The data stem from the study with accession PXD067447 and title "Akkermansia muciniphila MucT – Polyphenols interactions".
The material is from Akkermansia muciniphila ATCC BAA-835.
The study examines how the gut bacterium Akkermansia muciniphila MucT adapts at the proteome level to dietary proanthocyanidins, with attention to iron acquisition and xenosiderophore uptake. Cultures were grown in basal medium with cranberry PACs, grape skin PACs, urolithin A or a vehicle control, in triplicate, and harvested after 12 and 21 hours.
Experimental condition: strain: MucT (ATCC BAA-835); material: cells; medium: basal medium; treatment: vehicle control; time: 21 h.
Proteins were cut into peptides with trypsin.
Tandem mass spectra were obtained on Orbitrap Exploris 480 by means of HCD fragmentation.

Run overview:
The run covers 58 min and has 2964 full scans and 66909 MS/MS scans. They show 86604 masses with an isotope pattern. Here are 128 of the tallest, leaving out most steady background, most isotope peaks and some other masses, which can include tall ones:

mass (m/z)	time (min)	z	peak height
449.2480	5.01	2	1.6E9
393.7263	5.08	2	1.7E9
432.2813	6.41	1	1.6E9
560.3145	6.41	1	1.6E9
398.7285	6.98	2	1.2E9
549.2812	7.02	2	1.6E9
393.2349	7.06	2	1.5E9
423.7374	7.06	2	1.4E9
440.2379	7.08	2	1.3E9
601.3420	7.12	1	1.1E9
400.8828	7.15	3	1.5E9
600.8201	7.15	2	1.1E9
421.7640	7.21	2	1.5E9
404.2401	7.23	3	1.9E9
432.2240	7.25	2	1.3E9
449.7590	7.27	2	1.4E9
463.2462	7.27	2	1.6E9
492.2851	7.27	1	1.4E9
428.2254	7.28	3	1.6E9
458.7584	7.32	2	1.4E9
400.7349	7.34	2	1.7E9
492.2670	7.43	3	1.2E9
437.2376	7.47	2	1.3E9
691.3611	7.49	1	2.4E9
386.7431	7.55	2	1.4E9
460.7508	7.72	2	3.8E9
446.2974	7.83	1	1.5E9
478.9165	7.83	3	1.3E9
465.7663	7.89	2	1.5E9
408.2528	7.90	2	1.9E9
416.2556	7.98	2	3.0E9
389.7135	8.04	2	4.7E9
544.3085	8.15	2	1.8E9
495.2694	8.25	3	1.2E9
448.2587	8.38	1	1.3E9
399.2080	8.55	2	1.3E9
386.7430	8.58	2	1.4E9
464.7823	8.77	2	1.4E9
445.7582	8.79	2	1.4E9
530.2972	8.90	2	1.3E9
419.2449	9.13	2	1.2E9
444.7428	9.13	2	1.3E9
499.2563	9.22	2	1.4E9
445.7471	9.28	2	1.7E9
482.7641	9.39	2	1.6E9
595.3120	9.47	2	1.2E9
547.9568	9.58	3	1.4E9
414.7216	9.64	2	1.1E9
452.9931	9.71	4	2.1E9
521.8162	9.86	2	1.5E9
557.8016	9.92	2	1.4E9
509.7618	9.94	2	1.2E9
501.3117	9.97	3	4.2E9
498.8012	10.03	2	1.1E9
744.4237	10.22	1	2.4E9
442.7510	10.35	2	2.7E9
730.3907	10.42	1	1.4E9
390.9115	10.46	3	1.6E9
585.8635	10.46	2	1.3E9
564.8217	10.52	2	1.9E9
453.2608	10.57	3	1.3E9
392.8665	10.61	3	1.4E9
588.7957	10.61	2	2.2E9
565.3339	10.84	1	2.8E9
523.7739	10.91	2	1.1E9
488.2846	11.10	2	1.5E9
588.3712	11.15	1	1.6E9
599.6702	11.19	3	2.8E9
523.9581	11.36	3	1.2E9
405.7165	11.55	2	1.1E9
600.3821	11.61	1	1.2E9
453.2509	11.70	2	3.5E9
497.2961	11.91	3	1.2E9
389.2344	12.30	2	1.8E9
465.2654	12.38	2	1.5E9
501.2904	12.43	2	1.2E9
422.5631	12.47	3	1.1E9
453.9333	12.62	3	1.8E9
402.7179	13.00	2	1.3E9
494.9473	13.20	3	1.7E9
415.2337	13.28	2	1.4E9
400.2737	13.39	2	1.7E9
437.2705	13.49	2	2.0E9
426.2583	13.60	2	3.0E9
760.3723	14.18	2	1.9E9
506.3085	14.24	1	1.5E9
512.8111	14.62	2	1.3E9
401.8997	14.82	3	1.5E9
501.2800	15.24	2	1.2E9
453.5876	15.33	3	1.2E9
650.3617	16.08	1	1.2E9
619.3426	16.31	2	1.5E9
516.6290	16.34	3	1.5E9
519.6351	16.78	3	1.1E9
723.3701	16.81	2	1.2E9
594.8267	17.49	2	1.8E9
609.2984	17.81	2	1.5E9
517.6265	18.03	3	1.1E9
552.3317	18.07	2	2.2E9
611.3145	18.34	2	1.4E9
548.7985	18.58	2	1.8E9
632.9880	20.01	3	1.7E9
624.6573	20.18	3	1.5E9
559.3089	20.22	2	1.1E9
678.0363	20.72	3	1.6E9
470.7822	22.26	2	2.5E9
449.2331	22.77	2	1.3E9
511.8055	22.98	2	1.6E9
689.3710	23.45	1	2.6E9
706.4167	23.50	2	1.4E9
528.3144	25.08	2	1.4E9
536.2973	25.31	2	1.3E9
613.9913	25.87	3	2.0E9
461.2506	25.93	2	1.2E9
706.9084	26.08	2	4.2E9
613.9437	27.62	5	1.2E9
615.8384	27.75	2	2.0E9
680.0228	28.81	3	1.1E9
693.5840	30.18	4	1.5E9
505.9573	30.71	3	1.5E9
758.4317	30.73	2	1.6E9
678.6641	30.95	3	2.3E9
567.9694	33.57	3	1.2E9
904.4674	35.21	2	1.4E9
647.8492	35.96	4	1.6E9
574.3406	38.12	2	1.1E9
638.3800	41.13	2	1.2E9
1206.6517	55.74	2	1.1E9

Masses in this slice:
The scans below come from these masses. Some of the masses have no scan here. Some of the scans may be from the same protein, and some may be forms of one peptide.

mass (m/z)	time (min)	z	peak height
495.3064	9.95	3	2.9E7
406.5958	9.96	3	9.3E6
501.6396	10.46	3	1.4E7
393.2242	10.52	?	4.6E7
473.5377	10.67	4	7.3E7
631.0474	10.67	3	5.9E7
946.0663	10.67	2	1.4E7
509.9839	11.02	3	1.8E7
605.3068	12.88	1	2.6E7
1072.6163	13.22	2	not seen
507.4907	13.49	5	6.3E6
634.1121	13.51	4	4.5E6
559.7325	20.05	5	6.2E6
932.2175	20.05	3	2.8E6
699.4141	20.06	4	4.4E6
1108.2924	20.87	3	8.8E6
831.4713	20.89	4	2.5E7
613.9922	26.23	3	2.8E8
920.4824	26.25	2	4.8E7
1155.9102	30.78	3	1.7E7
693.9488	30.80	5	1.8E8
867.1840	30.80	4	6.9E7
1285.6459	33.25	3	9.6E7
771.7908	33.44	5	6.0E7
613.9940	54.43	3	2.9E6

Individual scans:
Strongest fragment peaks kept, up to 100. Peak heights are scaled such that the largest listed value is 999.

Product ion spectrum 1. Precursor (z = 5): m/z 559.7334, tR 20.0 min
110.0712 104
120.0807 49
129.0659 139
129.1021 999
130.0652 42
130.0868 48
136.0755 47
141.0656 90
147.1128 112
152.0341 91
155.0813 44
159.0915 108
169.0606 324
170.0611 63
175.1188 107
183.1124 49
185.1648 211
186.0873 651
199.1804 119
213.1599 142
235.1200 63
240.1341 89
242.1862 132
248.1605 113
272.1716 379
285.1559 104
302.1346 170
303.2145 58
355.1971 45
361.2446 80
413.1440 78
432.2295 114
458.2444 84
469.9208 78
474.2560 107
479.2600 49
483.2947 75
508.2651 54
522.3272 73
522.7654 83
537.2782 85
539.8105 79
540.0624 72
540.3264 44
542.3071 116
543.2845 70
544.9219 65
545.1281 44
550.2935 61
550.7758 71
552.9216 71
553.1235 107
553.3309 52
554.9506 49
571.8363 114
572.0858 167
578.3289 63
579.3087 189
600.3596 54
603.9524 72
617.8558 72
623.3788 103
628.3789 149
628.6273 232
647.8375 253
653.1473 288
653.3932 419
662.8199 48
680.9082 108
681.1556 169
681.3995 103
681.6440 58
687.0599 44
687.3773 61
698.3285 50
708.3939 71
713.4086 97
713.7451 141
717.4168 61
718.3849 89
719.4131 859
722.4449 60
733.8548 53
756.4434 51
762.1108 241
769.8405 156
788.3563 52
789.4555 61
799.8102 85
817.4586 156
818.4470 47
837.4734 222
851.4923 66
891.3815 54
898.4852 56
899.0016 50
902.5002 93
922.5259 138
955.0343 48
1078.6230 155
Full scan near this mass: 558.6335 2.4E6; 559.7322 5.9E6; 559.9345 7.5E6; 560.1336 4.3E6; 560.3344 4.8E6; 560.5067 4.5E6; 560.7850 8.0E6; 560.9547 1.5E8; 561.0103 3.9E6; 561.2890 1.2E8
Proposed sequence: GQVIIKPGTVKPHKNFKAEVYVLTK - 99%
Source protein: Elongation factor Tu (tuf, B2UQY9)
Peak annotations: y1-H2O = 129.1021, y19^3 = 719.4131, b2 = 186.0873, b2-NH3 = 169.0606, y20^3 = 762.1108, y14^2 = 837.4734, y19^2 = 1078.6230, y8 = 922.5259, y2 = 248.1605, y1 = 147.1128, immonium H = 110.0712, b3 = 285.1559, y5 = 623.3788, y21^3 = 799.8102, y3 = 361.2446, internal PGTVK = 483.2947, y7 = 851.4923, y6 = 722.4449, immonium F = 120.0807, y1-NH3 = 130.0868, immonium Y = 136.0755, internal PGTV = 355.1971, y18^3 = 687.0599

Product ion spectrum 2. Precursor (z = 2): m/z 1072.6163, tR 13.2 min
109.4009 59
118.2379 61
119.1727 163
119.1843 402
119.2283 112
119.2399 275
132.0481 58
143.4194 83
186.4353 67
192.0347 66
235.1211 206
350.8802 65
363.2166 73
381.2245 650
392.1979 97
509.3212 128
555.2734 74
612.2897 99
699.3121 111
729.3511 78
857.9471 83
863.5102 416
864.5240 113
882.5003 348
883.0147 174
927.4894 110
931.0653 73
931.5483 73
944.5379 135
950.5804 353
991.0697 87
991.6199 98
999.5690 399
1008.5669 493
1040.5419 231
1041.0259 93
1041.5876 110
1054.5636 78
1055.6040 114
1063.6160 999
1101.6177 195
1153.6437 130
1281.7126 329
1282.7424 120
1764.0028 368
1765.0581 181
Proposed sequence: EDIERGQVIIKPGTVKPHK - 90%
Source protein: Elongation factor Tu (tuf, B2UQY9)
Peak annotations: prec-H2O^2 = 1063.6160, y3 = 381.2245, y8 = 863.5102, b18^2 = 999.5690, b16 = 1764.0028, y17^2 = 950.5804, b16^2 = 882.5003, b11 = 1281.7126, b9 = 1040.5419, internal PH = 235.1211, y4 = 509.3212, y9 = 991.6199, y3-H2O = 363.2166

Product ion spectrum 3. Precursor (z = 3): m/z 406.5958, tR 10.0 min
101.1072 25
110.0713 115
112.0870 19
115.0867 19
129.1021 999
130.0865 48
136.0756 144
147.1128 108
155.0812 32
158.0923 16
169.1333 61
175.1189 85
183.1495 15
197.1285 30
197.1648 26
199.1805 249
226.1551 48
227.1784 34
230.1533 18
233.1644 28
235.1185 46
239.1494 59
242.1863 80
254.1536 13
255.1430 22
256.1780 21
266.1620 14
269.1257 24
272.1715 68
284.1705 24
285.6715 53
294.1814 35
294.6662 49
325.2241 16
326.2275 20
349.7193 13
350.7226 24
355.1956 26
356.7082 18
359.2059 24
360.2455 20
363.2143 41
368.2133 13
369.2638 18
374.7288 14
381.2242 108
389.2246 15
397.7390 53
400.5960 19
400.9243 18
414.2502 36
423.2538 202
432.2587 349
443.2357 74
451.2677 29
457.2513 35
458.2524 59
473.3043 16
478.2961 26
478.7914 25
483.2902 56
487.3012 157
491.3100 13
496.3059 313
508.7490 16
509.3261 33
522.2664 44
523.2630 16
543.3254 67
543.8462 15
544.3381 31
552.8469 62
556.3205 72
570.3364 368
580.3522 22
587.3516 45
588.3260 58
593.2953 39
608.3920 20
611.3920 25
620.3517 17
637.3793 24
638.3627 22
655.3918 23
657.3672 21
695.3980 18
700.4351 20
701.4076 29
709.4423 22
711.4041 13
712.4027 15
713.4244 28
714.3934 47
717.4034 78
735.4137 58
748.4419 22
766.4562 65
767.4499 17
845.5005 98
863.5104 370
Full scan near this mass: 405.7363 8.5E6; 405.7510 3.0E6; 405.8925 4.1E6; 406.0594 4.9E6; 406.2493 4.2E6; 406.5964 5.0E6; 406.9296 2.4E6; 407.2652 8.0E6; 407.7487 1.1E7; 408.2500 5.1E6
Against scan 2, this peptide measures about 926.45 Da lighter. Recurring here: scan 2's y3, y4 and y8.
Proposed sequence: IIKPGTVKPHK - 99%
Source protein: Elongation factor Tu (tuf, B2UQY9)
Peak annotations: y1-H2O = 129.1021, y8 = 863.5104, y8^2 = 432.2587, y9^2 = 496.3059, a2 = 199.1805, y8-H2O^2 = 423.2538, y9-H2O^2 = 487.3012, immonium H = 110.0713, y1 = 147.1128, y3 = 381.2242, y8-H2O = 845.5005, y7 = 766.4562, y10^2 = 552.8469, b3-H2O^2 = 169.1333, internal PGTVK = 483.2902, y1-NH3 = 130.0865, y3-H2O = 363.2143, b2 = 227.1784, y4 = 509.3261, y10-NH3^2 = 544.3381, internal PGTV = 355.1956, immonium K = 101.1072, y2 = 284.1705, y6 = 709.4423, y7-H2O = 748.4419, y5 = 608.3920, prec-H2O^3 = 400.5960, prec-NH3^3 = 400.9243, internal VKP = 325.2241, y10-H2O^2 = 543.8462, y2-H2O = 266.1620, y7-H2O^2 = 374.7288, y4-H2O = 491.3100

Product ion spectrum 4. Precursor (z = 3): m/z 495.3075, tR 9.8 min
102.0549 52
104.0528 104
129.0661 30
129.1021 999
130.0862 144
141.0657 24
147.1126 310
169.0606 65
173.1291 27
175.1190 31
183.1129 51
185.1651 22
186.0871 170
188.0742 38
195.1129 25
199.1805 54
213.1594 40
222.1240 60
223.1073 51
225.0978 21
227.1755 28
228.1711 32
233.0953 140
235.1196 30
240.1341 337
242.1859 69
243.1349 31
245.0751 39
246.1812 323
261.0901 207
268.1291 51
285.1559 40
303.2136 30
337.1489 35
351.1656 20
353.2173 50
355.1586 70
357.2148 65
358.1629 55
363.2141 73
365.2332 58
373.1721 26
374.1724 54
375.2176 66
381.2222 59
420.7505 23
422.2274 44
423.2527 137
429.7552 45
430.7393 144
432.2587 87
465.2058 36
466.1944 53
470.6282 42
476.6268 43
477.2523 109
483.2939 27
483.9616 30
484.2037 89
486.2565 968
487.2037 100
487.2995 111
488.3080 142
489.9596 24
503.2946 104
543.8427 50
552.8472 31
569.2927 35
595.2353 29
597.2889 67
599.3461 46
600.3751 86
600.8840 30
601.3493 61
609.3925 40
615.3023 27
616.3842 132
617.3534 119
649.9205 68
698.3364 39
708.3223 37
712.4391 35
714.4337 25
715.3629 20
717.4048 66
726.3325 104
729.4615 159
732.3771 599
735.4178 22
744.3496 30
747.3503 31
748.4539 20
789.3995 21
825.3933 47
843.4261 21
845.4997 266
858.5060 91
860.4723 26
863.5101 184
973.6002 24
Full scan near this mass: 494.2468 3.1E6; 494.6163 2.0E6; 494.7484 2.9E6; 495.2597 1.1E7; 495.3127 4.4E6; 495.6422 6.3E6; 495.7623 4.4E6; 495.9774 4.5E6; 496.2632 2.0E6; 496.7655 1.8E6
Proposed sequence: no peptide assigned

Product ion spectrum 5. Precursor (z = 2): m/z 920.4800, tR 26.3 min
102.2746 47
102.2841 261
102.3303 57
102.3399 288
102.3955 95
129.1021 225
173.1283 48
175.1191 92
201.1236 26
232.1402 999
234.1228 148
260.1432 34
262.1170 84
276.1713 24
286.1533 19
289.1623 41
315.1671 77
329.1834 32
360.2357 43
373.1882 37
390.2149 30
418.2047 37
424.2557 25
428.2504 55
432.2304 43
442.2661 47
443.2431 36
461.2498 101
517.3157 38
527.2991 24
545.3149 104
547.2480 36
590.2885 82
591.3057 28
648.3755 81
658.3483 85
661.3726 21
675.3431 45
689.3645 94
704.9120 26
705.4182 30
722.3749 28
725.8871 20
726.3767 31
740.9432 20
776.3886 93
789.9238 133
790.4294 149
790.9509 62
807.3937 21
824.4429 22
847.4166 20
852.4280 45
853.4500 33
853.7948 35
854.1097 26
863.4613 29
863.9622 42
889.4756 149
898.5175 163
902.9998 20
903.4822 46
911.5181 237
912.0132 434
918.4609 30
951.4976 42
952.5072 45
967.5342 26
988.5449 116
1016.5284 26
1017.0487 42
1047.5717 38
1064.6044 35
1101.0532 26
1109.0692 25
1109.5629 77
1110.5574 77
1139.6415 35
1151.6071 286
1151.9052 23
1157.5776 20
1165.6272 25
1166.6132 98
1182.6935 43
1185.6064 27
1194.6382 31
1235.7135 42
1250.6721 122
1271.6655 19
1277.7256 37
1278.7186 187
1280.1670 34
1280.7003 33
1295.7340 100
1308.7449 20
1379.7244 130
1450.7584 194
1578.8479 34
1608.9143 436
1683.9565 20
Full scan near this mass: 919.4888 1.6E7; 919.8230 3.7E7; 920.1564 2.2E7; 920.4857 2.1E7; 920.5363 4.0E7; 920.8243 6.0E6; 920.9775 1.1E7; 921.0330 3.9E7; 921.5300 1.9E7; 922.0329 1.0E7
Proposed sequence: NFKAEVYVLTKEEGGR - 90%
Source protein: Elongation factor Tu (tuf, B2UQY9)
Peak annotations: y2 = 232.1402, y10 = 1151.6071, y13 = 1450.7584, y14^2 iso1 = 790.4294, y8 = 889.4756, a2 = 234.1228, y14^2 = 789.9238, y12 = 1379.7244, y11 = 1250.6721, y9 = 988.5449, b4 = 461.2498, b6 = 689.3645, y7 = 776.3886, y1 = 175.1191, b2 = 262.1170, b5 = 590.2885, y6 = 675.3431, b8 iso1 = 952.5072, b7 = 852.4280, y15^2 iso1 = 863.9622, b8 = 951.4976, y3 = 289.1623, y4 = 418.2047, b3-NH3 = 373.1882, b4-H2O = 443.2431, y5 = 547.2480, y14 = 1578.8479, internal KAE = 329.1834, b3 = 390.2149, y15^2 = 863.4613, b10 = 1165.6272, internal FK = 276.1713, a6 = 661.3726, y13^2 = 725.8871
Likely interfering peptide: TVNILWEKQSNHLFKLEGSGDGKR (3+), giving b2 = 201.1236, b3 = 315.1671, y3 = 360.2357, b4 = 428.2504, y9 = 918.4609

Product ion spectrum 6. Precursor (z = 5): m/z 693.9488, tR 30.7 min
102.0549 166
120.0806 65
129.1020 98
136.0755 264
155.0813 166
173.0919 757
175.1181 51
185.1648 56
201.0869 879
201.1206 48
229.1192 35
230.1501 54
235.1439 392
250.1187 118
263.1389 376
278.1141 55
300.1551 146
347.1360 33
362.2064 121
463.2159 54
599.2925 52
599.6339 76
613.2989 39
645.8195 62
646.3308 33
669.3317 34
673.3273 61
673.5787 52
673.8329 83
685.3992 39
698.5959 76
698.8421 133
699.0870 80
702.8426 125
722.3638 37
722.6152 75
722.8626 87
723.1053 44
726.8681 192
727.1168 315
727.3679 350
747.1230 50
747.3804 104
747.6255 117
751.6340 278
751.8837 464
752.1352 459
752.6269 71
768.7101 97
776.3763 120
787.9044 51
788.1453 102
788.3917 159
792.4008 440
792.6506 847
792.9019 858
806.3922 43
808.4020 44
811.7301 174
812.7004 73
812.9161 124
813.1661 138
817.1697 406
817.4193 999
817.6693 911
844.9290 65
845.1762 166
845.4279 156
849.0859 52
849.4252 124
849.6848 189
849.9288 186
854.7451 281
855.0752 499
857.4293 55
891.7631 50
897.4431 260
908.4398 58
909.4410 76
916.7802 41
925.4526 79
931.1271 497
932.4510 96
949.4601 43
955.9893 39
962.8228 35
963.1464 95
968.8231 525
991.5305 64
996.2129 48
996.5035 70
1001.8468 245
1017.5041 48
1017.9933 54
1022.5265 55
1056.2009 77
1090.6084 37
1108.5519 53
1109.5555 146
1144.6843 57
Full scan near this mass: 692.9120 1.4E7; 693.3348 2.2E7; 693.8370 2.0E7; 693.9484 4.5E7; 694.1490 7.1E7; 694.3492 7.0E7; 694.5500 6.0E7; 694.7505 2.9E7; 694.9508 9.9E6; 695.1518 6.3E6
Proposed sequence: AEVYVLTKEEGGRHTPFFNNYRPQFYFR - 99%
Source protein: Elongation factor Tu (tuf, B2UQY9)
Peak annotations: b2 = 201.0869, a2 = 173.0919, y23^3 = 968.8231, y20^3 iso1 = 855.0752, y22^3 = 931.1271, y20^3 = 854.7451, immonium Y = 136.0755, y21^3 = 897.4431, y24^3 = 1001.8468, y12^2 = 849.9288, y19^3 = 811.7301, immonium E = 102.0549, b3 = 300.1551, y10^2 = 702.8426, internal VYV = 362.2064, y11^2 = 776.3763, y18^3 = 768.7101, y25^3 = 1056.2009, y7-NH3 = 996.5035, immonium F = 120.0806, y9^2 = 645.8195, b18-H2O^2 = 1022.5265, y6 = 857.4293, b4 = 463.2159, y13^3 = 599.2925, y1 = 175.1181, y15^2 = 1017.5041, b17-NH3^2 = 949.4601

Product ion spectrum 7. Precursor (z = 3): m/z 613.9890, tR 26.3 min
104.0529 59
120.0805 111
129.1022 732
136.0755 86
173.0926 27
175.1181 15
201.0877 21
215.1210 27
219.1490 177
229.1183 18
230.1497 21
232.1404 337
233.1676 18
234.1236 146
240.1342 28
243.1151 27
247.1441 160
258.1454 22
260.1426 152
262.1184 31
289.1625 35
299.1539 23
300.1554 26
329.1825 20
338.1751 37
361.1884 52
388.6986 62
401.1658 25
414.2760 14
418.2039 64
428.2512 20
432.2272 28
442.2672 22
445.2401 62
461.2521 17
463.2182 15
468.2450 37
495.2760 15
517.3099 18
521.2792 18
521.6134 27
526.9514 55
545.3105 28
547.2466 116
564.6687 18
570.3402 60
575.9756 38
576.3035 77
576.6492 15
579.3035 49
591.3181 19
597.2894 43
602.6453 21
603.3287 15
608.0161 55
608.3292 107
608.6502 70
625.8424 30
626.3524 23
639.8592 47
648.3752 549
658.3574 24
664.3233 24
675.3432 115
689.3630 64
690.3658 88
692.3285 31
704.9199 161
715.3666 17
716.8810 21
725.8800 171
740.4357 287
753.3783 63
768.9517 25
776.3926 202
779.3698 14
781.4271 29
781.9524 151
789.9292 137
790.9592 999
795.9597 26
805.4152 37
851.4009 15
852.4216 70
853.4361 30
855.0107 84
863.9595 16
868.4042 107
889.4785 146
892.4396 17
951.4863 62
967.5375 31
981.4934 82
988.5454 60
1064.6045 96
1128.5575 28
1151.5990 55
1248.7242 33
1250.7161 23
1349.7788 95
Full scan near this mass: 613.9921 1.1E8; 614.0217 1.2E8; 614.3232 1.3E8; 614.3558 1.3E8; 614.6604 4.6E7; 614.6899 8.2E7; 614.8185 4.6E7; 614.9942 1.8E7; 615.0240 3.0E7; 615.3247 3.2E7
The same neutral mass as scan 5, in a different charge state and at about the same time. Recurring here: that scan's y5, y6, y7, y8, y9, y10, y13^2 and y14^2.
Proposed sequence: NFKAEVYVLTKEEGGR - 90%
Source protein: Elongation factor Tu (tuf, B2UQY9)
Peak annotations: y2 = 232.1404, y7 = 776.3926, y13^2 = 725.8800, y8 = 889.4785, a2 = 234.1236, y14^2 = 789.9292, y5 = 547.2466, y6 = 675.3432, immonium F = 120.0805, y12^2 = 690.3658, immonium Y = 136.0755, y10^2 = 576.3035, b7 = 852.4216, b6 = 689.3630, y4 = 418.2039, b8 = 951.4863, y8^2 = 445.2401, y7^2 = 388.6986, y9 = 988.5454, y14^3 = 526.9514, y10 = 1151.5990, y15^3 = 575.9756, y6^2 = 338.1751, y3 = 289.1625, b2 = 262.1184, y11^2 = 625.8424, internal AEV = 300.1554, y13-H2O^2 = 716.8810, internal KAEV = 428.2512, internal KAE = 329.1825, b4 = 461.2521, internal AEVY = 463.2182, y1 = 175.1181

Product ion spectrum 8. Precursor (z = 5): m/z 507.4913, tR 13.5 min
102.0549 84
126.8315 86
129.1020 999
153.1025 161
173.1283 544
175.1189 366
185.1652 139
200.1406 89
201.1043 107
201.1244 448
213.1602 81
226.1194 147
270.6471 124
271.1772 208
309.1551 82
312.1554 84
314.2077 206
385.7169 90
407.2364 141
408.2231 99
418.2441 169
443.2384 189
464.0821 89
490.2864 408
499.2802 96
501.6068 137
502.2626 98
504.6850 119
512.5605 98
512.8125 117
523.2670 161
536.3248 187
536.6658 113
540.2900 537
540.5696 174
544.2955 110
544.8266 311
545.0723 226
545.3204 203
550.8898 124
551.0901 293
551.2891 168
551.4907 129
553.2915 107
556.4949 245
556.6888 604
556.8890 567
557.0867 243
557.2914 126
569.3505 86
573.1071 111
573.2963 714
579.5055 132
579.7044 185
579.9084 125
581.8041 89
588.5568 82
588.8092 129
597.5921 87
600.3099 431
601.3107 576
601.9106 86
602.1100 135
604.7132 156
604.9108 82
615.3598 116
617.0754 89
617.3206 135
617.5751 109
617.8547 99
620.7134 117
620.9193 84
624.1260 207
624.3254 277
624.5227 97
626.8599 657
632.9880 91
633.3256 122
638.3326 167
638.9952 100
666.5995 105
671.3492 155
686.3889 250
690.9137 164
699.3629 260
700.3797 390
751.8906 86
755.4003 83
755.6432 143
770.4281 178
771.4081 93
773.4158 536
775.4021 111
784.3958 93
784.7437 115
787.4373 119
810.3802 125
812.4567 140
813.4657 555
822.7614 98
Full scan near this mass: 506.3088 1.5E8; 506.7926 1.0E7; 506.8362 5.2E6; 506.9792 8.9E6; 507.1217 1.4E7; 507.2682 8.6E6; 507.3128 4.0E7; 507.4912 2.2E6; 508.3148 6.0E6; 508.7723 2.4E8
Proposed sequence: EDIERGQVIIKPGTVKPHKNFK - 90%
Source protein: Elongation factor Tu (tuf, B2UQY9)
Peak annotations: y1-H2O = 129.1020, y11^2 = 626.8599, y4 = 536.3248, y6 = 770.4281, y11^3 = 418.2441, y12^2 = 690.9137, b7-H2O = 810.3802, y3 = 408.2231, y11-H2O^2 = 617.8547, y6^2 = 385.7169, y15^3 = 569.3505, a1 = 102.0549

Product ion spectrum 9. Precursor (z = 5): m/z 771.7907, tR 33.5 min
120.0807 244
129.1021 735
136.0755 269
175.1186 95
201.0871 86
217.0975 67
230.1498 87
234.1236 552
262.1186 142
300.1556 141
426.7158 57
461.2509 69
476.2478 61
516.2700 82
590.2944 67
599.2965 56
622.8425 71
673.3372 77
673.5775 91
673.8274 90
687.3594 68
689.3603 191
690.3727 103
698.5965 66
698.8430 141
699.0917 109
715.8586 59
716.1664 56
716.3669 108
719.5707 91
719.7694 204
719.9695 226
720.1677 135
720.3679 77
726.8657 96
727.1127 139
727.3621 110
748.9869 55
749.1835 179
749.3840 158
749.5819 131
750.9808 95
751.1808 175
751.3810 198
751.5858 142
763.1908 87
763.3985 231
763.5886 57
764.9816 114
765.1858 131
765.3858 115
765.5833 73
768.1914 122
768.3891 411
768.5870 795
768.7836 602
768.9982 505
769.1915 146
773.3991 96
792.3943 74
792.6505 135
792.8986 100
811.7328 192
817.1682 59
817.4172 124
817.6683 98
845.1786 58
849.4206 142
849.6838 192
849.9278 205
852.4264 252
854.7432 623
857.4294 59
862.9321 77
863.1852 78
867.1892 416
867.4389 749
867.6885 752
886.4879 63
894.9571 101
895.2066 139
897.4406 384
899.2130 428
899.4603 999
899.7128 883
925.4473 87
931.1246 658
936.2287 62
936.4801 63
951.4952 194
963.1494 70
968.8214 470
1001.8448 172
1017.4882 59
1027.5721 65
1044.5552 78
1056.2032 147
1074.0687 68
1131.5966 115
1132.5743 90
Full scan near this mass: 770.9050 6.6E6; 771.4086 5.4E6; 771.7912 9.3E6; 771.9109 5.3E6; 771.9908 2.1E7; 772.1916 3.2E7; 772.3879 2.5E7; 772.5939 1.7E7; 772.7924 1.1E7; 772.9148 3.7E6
Against scan 6, the neutral mass is about 389.21 Da heavier. Recurring here: that scan's y15^2, y19^3, y20^3, y21^3, y22^3, y23^3, y24^3 and y25^3. Shifted by that mass: that scan's b2 to 590.2944 (b5 here), b3 to 689.3603 (b6 here), b4 to 852.4264 (b7 here).
Proposed sequence: NFKAEVYVLTKEEGGRHTPFFNNYRPQFYFR - 99%
Source protein: Elongation factor Tu (tuf, B2UQY9)
Peak annotations: prec-NH3^5 iso1 = 768.5870, y22^3 = 931.1246, y20^3 = 854.7432, prec-NH3^5 iso2 = 768.7836, a2 = 234.1236, y23^3 = 968.8214, prec-NH3^5 = 768.3891, y21^3 = 897.4406, immonium Y = 136.0755, b7 = 852.4264, immonium F = 120.0807, y29^5 iso2 = 719.9695, y12^2 = 849.9278, y29^5 iso1 = 719.7694, b8 = 951.4952, y19^3 = 811.7328, b6 = 689.3603, y30^5 iso1 = 749.1835, y24^3 = 1001.8448, y30^5 iso2 = 749.3840, y25^3 = 1056.2032, b2 = 262.1186, internal AEV = 300.1556, y29^5 iso3 = 720.1677, y30^5 iso3 = 749.5819, prec-H2O^5 = 768.1914, y1 = 175.1186, y29^5 = 719.5707, b4 = 461.2509, b18^3 = 687.3594, b5 = 590.2944, b8^2 = 476.2478, y6 = 857.4294, y15^2 = 1017.4882, b7^2 = 426.7158, y13^3 = 599.2965, y30^5 = 748.9869

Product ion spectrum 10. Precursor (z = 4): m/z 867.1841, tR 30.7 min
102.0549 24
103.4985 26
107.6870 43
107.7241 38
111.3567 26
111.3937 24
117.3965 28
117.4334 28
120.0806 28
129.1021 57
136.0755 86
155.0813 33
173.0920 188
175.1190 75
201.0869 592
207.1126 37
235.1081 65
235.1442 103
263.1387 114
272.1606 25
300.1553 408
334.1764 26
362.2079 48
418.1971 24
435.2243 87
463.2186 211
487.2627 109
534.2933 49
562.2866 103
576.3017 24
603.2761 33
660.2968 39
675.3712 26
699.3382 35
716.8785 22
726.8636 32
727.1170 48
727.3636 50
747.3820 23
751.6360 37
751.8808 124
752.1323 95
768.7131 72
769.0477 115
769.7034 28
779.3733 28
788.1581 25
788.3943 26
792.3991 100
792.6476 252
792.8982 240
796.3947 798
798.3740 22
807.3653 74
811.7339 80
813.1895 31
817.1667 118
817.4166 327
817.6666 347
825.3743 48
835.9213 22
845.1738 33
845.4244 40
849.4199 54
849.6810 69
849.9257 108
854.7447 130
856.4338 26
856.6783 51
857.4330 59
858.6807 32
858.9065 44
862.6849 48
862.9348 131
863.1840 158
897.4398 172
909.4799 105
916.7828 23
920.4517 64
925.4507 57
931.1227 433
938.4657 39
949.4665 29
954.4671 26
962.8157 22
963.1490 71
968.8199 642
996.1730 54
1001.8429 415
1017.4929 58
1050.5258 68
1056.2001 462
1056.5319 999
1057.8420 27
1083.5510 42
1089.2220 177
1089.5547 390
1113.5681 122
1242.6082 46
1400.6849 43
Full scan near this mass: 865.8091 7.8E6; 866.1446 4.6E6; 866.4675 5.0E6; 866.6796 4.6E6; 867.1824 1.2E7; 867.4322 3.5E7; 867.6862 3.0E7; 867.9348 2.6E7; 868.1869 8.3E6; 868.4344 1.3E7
Same neutral mass as scan 6, at another charge and at about the same time. The peaks in common include scan 6's y18^3, y19^3, y20^3, y21^3, y22^3, y23^3, y24^3 and y25^3.
Proposed sequence: AEVYVLTKEEGGRHTPFFNNYRPQFYFR - 99%
Source protein: Elongation factor Tu (tuf, B2UQY9)
Peak annotations: y25^3 iso1 = 1056.5319, y23^3 = 968.8199, b2 = 201.0869, y25^3 = 1056.2001, y22^3 = 931.1227, y24^3 = 1001.8429, b3 = 300.1553, y26^3 iso1 = 1089.5547, y26^4 iso2 = 817.6666, y26^4 iso1 = 817.4166, y25^4 iso1 = 792.6476, y25^4 iso2 = 792.8982, b4 = 463.2186, a2 = 173.0920, y26^3 = 1089.2220, y21^3 = 897.4398, prec-NH3^4 iso1 = 863.1840, prec-NH3^4 = 862.9348, y20^3 = 854.7447, y26^4 = 817.1667, y18^3 iso1 = 769.0477, internal VY = 263.1387, y12^2 = 849.9257, internal VY-CO = 235.1442, b5 = 562.2866, y25^4 = 792.3991, a4 = 435.2243, immonium Y = 136.0755, y19^3 = 811.7339, y1 = 175.1190, y18^3 = 768.7131, y6 = 857.4330, y15^2 = 1017.4929, y27^4 = 849.4199, a5 = 534.2933, prec-H2O^4 = 862.6849, internal VYV = 362.2079, b17-NH3^2 = 949.4665, immonium F = 120.0806, b6 = 675.3712, a3 = 272.1606, immonium E = 102.0549, b15^2 = 835.9213, b13^2 = 716.8785

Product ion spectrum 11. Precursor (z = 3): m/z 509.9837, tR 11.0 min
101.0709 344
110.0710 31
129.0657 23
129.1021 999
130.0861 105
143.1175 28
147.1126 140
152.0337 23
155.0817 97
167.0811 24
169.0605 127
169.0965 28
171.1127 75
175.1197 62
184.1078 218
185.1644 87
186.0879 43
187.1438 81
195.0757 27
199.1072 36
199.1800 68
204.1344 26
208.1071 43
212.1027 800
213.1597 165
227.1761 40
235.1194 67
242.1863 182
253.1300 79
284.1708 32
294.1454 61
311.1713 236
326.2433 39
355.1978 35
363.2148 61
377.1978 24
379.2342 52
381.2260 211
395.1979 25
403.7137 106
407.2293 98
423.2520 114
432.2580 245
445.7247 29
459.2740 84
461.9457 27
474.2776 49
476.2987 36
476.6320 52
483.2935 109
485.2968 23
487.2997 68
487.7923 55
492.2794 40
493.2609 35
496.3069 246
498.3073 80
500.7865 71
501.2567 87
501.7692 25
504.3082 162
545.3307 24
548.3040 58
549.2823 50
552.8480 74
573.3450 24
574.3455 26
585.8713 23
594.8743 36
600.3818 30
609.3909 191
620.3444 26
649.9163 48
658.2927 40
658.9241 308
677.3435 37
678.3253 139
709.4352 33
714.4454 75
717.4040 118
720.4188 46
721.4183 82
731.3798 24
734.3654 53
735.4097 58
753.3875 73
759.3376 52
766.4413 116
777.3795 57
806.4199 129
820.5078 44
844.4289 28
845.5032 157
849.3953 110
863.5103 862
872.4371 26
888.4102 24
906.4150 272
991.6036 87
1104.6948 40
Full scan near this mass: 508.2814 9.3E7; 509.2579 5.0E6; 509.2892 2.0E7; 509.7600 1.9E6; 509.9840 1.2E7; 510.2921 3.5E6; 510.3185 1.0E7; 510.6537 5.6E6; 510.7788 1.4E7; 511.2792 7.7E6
Compared with scan 3, the neutral mass is about 310.16 Da heavier. Shared peaks include that scan's y1, y2, y3, y6, y8, y8^2, y9^2 and y10^2.
Proposed sequence: (+26)-GQVIIKPGTVKPHK - 70%
Source protein: Elongation factor Tu (tuf, B2UQY9), if the peptide is right
Peak annotations: y1-H2O = 129.1021, y8 = 863.5103, b2 = 212.1027, immonium Q = 101.0709, y12^2 = 658.9241, y9^2 = 496.3069, y8^2 = 432.2580, b3 = 311.1713, a2 = 184.1078, y3 = 381.2260, y11^2 = 609.3909, internal IK = 242.1863, internal VI = 213.1597, prec-NH3^3 = 504.3082, y8-H2O = 845.5032, y1 = 147.1126, y8-H2O^2 = 423.2520, internal PGTVK = 483.2935, y1-NH3 = 130.0861, b4-NH3 = 407.2293, internal PG = 155.0817, y9 = 991.6036, internal VI-CO = 185.1644, y13-NH3^2 = 714.4454, y10^2 = 552.8480, y9-H2O^2 = 487.2997, internal II-CO = 199.1800, internal PH = 235.1194, b3-NH3 = 294.1454, y3-H2O = 363.2148, y9-NH3^2 = 487.7923, y12-H2O^2 = 649.9163, y10 = 1104.6948, internal II = 227.1761, internal VII = 326.2433, internal PGTV = 355.1978, y6 = 709.4352, y2 = 284.1708, immonium H = 110.0710, y11-H2O^2 = 600.3818, b2-NH3 = 195.0757

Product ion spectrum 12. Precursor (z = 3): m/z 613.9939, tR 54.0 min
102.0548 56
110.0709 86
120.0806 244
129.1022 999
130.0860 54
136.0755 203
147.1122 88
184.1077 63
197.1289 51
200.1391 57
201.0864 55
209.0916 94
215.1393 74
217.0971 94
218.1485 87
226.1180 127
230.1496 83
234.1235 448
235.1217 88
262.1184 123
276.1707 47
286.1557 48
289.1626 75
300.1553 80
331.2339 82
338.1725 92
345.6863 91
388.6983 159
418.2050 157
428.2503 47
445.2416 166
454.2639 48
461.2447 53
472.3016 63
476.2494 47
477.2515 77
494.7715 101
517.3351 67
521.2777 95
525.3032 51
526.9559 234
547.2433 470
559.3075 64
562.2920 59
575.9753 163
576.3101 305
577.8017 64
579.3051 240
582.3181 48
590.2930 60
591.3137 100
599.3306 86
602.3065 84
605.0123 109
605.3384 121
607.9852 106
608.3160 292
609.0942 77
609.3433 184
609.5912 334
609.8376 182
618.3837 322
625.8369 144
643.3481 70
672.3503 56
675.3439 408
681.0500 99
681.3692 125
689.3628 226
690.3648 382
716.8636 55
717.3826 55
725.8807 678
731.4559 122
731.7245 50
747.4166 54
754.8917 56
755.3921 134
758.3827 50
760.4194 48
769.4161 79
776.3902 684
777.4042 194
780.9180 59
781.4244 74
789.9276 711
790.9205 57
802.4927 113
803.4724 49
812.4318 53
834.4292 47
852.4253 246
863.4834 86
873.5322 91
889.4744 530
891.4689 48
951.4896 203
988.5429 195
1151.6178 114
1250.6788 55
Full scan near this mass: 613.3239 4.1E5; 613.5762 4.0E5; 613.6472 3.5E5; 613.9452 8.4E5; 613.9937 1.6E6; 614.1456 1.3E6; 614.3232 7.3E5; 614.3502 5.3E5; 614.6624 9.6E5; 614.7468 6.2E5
The same neutral mass as scan 5, at another charge, but 28 min later. Shared peaks include scan 5's y6, y7, y8, y9, y10, y11, y13^2 and y14^2.
Proposed sequence: NFKAEVYVLTKEEGGR - 99%
Source protein: Elongation factor Tu (tuf, B2UQY9)
Peak annotations: y14^2 = 789.9276, y7 = 776.3902, y13^2 = 725.8807, y8 = 889.4744, y5 = 547.2433, a2 = 234.1235, y6 = 675.3439, y12^2 = 690.3648, y10^2 = 576.3101, prec-NH3^3 = 608.3160, b7 = 852.4253, immonium F = 120.0806, y14^3 = 526.9559, b6 = 689.3628, immonium Y = 136.0755, b8 = 951.4896, y9 = 988.5429, y8^2 = 445.2416, y15^3 = 575.9753, y7^2 = 388.6983, y4 = 418.2050, y11^2 = 625.8369, b2 = 262.1184, y10 = 1151.6178, prec-H2O^3 = 607.9852, y9^2 = 494.7715, y6^2 = 338.1725, internal TK = 230.1496, internal AEV = 300.1553, y3 = 289.1626, y14-NH3^2 = 781.4244, internal LT = 215.1393, b5 = 590.2930, y14-H2O^2 = 780.9180, internal KA = 200.1391, immonium E = 102.0548, y11 = 1250.6788, internal AE = 201.0864, b4 = 461.2447, internal LT-H2O = 197.1289, y7-H2O = 758.3827, b8^2 = 476.2494, internal FK = 276.1707, internal KAEV = 428.2503

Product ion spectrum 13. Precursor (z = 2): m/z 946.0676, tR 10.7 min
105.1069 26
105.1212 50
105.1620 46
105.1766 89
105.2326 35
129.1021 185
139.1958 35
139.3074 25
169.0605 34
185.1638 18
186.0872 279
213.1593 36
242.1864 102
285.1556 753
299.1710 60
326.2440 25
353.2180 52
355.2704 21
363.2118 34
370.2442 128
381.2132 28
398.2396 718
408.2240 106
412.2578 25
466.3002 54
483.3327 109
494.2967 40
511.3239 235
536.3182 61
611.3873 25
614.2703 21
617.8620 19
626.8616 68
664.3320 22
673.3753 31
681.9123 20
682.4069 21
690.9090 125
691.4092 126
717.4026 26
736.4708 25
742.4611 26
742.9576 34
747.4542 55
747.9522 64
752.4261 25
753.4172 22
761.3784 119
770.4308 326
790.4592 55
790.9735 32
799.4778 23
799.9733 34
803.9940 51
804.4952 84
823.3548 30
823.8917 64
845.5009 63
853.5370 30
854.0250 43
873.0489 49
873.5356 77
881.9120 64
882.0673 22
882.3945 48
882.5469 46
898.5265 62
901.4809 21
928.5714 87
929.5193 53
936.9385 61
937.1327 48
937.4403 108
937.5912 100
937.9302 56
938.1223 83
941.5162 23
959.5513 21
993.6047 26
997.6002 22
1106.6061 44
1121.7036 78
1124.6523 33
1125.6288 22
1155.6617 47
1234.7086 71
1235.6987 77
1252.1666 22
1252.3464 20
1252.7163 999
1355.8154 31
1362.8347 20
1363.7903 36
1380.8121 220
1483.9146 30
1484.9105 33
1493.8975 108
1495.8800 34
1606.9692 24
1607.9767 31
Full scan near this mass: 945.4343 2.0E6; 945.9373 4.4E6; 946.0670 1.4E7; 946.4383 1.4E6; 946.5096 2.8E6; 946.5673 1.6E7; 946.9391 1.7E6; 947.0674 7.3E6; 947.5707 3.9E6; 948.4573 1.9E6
Relative to scan 8, this peptide measures about 642.30 Da lighter. The peaks in common include scan 8's y3, y4, y6, y11^2 and y12^2.
Proposed sequence: GQVIIKPGTVKPHKNFK - 99%
Source protein: Elongation factor Tu (tuf, B2UQY9)
Peak annotations: y11 = 1252.7163, b3 = 285.1556, b4 = 398.2396, y6 = 770.4308, b2 = 186.0872, b5 = 511.3239, y12 = 1380.8121, y1-H2O = 129.1021, a4 = 370.2442, y12^2 iso1 = 691.4092, y12^2 = 690.9090, a5 = 483.3327, y13 = 1493.8975, y3 = 408.2240, internal IK = 242.1864, y14^2 iso1 = 804.4952, b11 = 1121.7036, y11-NH3 = 1235.6987, y11-H2O = 1234.7086, y11^2 = 626.8616, y13^2 iso1 = 747.9522, y7 = 898.5265, y4 = 536.3182, y13^2 = 747.4542, y14^2 = 803.9940, y10 = 1155.6617, b5-NH3 = 494.2967, y12-NH3 = 1363.7903, internal VI = 213.1593, b14^2 iso1 = 742.9576, internal KPH = 363.2118, b15^2 iso1 = 799.9733, b2-NH3 = 169.0605, b14 iso1 = 1484.9105, b15-NH3^2 = 790.9735, b13 = 1355.8154, y14 iso1 = 1607.9767, y5 = 673.3753, b14 = 1483.9146, b4-NH3 = 381.2132, b14^2 = 742.4611, b10 = 993.6047, b7 = 736.4708, internal VII = 326.2440, y14 = 1606.9692, b15^2 = 799.4778, y8 = 997.6002, internal IIK = 355.2704, y11-H2O^2 = 617.8620, internal VI-CO = 185.1638

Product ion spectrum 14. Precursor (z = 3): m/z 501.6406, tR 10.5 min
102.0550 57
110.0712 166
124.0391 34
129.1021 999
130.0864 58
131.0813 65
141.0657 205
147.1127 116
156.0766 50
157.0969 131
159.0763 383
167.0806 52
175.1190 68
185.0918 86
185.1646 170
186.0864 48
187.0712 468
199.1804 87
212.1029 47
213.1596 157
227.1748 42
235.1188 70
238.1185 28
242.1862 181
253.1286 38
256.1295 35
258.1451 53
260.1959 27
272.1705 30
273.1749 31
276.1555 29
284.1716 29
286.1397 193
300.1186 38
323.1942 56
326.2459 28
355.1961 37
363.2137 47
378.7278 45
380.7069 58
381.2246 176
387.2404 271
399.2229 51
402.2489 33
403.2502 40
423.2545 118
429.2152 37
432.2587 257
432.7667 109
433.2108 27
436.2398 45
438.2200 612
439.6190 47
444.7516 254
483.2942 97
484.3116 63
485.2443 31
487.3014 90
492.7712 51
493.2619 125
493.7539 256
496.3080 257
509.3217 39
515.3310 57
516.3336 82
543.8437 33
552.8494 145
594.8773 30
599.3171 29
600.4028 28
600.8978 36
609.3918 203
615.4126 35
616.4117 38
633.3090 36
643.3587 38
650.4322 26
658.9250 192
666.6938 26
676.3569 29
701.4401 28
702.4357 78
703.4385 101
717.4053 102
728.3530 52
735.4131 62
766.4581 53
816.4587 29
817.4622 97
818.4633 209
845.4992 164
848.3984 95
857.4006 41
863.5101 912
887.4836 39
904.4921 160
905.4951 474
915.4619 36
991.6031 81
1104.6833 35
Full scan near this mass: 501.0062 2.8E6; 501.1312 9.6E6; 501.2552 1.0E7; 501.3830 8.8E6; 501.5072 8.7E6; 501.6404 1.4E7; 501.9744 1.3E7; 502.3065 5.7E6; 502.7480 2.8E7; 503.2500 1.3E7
Compared with scan 3, the neutral mass is about 285.13 Da heavier. Shared peaks include scan 3's y2, y3, y4, y7, y8, y8^2, y9^2 and y10^2.
Proposed sequence: GQ(deam)VIIKPGTVKPHK - 98%
Source protein: Elongation factor Tu (tuf, B2UQY9)
Peak annotations: y1-H2O = 129.1021, y8 = 863.5101, b2 = 187.0712, a2 = 159.0763, y9^2 = 496.3080, y8^2 = 432.2587, y11^2 = 609.3918, b3 = 286.1397, y12^2 = 658.9250, y3 = 381.2246, immonium H = 110.0712, y8-H2O = 845.4992, y10^2 = 552.8494, y8-H2O^2 = 423.2545, y1 = 147.1127, internal PGTVK = 483.2942, y9-H2O^2 = 487.3014, y9 = 991.6031, y1-NH3 = 130.0864, a3 = 258.1451, y7 = 766.4581, b4 = 399.2229, y12^3 = 439.6190, y3-H2O = 363.2137, y4 = 509.3217, internal PGTV = 355.1961, internal PGT = 256.1295, y10 = 1104.6833, y10-H2O^2 = 543.8437, y2 = 284.1716, internal PGT-H2O = 238.1185, internal VII = 326.2459

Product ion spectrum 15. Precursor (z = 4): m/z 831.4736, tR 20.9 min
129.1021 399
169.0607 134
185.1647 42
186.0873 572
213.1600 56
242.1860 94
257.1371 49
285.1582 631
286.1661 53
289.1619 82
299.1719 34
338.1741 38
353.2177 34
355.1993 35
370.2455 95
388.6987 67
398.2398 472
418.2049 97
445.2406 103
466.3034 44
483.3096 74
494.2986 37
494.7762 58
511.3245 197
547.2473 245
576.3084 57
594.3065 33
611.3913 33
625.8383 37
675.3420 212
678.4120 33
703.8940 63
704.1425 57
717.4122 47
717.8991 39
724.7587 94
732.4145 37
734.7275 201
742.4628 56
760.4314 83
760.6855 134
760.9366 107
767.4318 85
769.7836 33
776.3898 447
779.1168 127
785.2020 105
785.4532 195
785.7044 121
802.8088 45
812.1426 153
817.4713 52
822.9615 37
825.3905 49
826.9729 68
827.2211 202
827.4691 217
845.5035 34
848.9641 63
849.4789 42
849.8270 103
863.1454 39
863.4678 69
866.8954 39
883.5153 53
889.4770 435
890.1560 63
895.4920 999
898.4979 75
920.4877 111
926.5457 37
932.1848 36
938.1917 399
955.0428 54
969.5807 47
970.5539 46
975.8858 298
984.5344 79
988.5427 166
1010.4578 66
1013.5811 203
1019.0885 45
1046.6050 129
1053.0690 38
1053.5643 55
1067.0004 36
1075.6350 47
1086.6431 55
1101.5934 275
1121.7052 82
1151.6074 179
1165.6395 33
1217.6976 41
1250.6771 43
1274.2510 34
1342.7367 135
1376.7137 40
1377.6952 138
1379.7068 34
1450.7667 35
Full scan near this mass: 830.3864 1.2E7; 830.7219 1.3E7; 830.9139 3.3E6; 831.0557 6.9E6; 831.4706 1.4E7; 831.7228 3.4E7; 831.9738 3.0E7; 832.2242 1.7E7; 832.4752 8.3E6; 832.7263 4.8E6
Against scan 1, this peptide measures about 528.23 Da heavier. Shared peaks include scan 1's b2 and b3. Moved by the same mass: scan 1's y1 to 675.3420 (y6 here), y2 to 776.3898 (y7 here), y3 to 889.4770 (y8 here), y5 to 1151.6074 (y10 here), y6 to 1250.6771 (y11 here).
Proposed sequence: GQVIIKPGTVKPHKNFKAEVYVLTKEEGGR - 99%
Source protein: Elongation factor Tu (tuf, B2UQY9)
Peak annotations: y24^3 = 895.4920, b3 = 285.1582, b2 = 186.0873, b4 = 398.2398, y7 = 776.3898, y8 = 889.4770, y25^3 = 938.1917, y26^3 = 975.8858, y19^2 = 1101.5934, y5 = 547.2473, prec-NH3^4 iso1 = 827.4691, y6 = 675.3420, y27^3 = 1013.5811, prec-NH3^4 = 827.2211, y19^3 = 734.7275, b5 = 511.3245, y28^4 iso1 = 785.4532, y10 = 1151.6074, y9 = 988.5427, b22^3 = 812.1426, y24^2 = 1342.7367, b2-NH3 = 169.0607, y27^4 iso1 = 760.6855, y28^3 = 1046.6050, b21^3 = 779.1168, y28^4 iso2 = 785.7044, y16^2 = 920.4877, y27^4 iso2 = 760.9366, y28^4 = 785.2020, b23^3 = 849.8270, y8^2 = 445.2406, y4 = 418.2049, a4 = 370.2455, b20^3 = 724.7587, internal IK = 242.1860, y27^4 = 760.4314, b11 = 1121.7052, y3 = 289.1619, y17^2 = 984.5344, y15^2 = 863.4678, prec-H2O^4 = 826.9729, y7^2 = 388.6987, y9^2 = 494.7762, y10^2 = 576.3084, b14^2 = 742.4628, internal VI = 213.1600, y18^2 iso1 = 1053.5643, b20^2 = 1086.6431, b24^3 = 883.5153, y11 = 1250.6771, internal VI-CO = 185.1647, b22^2 = 1217.6976, y23^3 = 863.1454, y6^2 = 338.1741, y18^2 = 1053.0690, y11^2 = 625.8383, b5-NH3 = 494.2986, internal PGTV = 355.1993, y13 = 1450.7667, b23^2 = 1274.2510, y12 = 1379.7068, b13^2 = 678.4120, y20^2 = 1165.6395

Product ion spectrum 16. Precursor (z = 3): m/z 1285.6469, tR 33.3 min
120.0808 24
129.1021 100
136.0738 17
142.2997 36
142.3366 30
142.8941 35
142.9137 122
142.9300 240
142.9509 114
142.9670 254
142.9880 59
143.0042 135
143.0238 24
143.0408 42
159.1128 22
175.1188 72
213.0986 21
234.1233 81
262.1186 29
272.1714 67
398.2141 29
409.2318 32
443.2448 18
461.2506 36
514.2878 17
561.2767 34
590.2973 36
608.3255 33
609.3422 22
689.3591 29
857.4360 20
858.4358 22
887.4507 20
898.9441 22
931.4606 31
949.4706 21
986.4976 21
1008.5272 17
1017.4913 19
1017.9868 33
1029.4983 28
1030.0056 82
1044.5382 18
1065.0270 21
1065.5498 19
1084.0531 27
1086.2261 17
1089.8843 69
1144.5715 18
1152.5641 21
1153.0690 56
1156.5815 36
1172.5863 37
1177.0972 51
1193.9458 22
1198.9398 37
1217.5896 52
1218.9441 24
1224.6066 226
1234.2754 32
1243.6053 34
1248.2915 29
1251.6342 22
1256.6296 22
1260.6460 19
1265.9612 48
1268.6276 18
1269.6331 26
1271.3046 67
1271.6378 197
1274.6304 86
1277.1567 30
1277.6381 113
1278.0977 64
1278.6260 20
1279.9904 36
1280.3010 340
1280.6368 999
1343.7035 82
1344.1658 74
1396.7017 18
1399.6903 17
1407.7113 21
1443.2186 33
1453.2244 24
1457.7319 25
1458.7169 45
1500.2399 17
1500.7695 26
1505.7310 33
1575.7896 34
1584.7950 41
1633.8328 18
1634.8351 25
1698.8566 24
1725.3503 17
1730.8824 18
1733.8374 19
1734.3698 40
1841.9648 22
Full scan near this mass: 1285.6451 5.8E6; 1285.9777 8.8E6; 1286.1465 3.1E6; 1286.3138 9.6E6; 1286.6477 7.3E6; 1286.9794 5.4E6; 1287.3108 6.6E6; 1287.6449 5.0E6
The same neutral mass as scan 9, in a different charge state and at about the same time. Recurring here: that scan's b2, b4, b5, b6, y1, y6 and y15^2.
Proposed sequence: NFKAEVYVLTKEEGGRHTPFFNNYRPQFYFR - 90%
Source protein: Elongation factor Tu (tuf, B2UQY9)
Peak annotations: b22-NH3^2 = 1274.6304, a2 = 234.1233, y1 = 175.1188, y18^2 iso1 = 1153.0690, b4 = 461.2506, b5 = 590.2973, y15^2 iso1 = 1017.9868, b6 = 689.3591, b2 = 262.1186, immonium F = 120.0808, y18^2 = 1152.5641, y6 = 857.4360, y15^2 = 1017.4913, b4-H2O = 443.2448, immonium Y = 136.0738
Likely interfering peptide: SVPFGDELKAQPQGGGVTLREADGGVVFDAEAVYGKGH (3+), giving y2 = 213.0986, y4 = 398.2141, y5 = 561.2767, y9 = 931.4606, b10 = 1044.5382, y15 = 1505.7310

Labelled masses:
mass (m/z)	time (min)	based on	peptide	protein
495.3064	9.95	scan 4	unlabelled	-
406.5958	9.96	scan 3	IIKPGTVKPHK	tuf
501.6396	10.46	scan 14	GQ(deam)VIIKPGTVKPHK	tuf
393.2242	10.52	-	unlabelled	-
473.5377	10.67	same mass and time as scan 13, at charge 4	GQVIIKPGTVKPHKNFK	tuf
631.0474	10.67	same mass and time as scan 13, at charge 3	GQVIIKPGTVKPHKNFK	tuf
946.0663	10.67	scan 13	GQVIIKPGTVKPHKNFK	tuf
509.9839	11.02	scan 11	(+26)-GQVIIKPGTVKPHK (uncertain)	tuf, if the peptide is right
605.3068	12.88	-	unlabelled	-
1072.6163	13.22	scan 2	EDIERGQVIIKPGTVKPHK	tuf
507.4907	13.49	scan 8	EDIERGQVIIKPGTVKPHKNFK	tuf
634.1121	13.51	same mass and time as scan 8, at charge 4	EDIERGQVIIKPGTVKPHKNFK	tuf
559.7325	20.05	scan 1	GQVIIKPGTVKPHKNFKAEVYVLTK	tuf
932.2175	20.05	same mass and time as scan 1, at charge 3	GQVIIKPGTVKPHKNFKAEVYVLTK	tuf
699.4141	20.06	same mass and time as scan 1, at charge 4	GQVIIKPGTVKPHKNFKAEVYVLTK	tuf
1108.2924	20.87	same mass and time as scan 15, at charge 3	GQVIIKPGTVKPHKNFKAEVYVLTKEEGGR	tuf
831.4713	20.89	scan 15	GQVIIKPGTVKPHKNFKAEVYVLTKEEGGR	tuf
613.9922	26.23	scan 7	NFKAEVYVLTKEEGGR	tuf
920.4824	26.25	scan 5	NFKAEVYVLTKEEGGR	tuf
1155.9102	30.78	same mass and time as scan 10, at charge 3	AEVYVLTKEEGGRHTPFFNNYRPQFYFR	tuf
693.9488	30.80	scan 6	AEVYVLTKEEGGRHTPFFNNYRPQFYFR	tuf
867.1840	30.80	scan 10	AEVYVLTKEEGGRHTPFFNNYRPQFYFR	tuf
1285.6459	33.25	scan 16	NFKAEVYVLTKEEGGRHTPFFNNYRPQFYFR	tuf
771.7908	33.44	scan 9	NFKAEVYVLTKEEGGRHTPFFNNYRPQFYFR	tuf
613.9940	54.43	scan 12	NFKAEVYVLTKEEGGR	tuf

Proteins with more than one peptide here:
- Scans 1, 2, 3, 5, 6, 7, 8, 9, 10, 12, 13, 14, 15 and 16: 10 peptides of Elongation factor Tu (tuf, B2UQY9). These scans cover residues 285-334 of its 394 residues. Scan 11 may belong here too.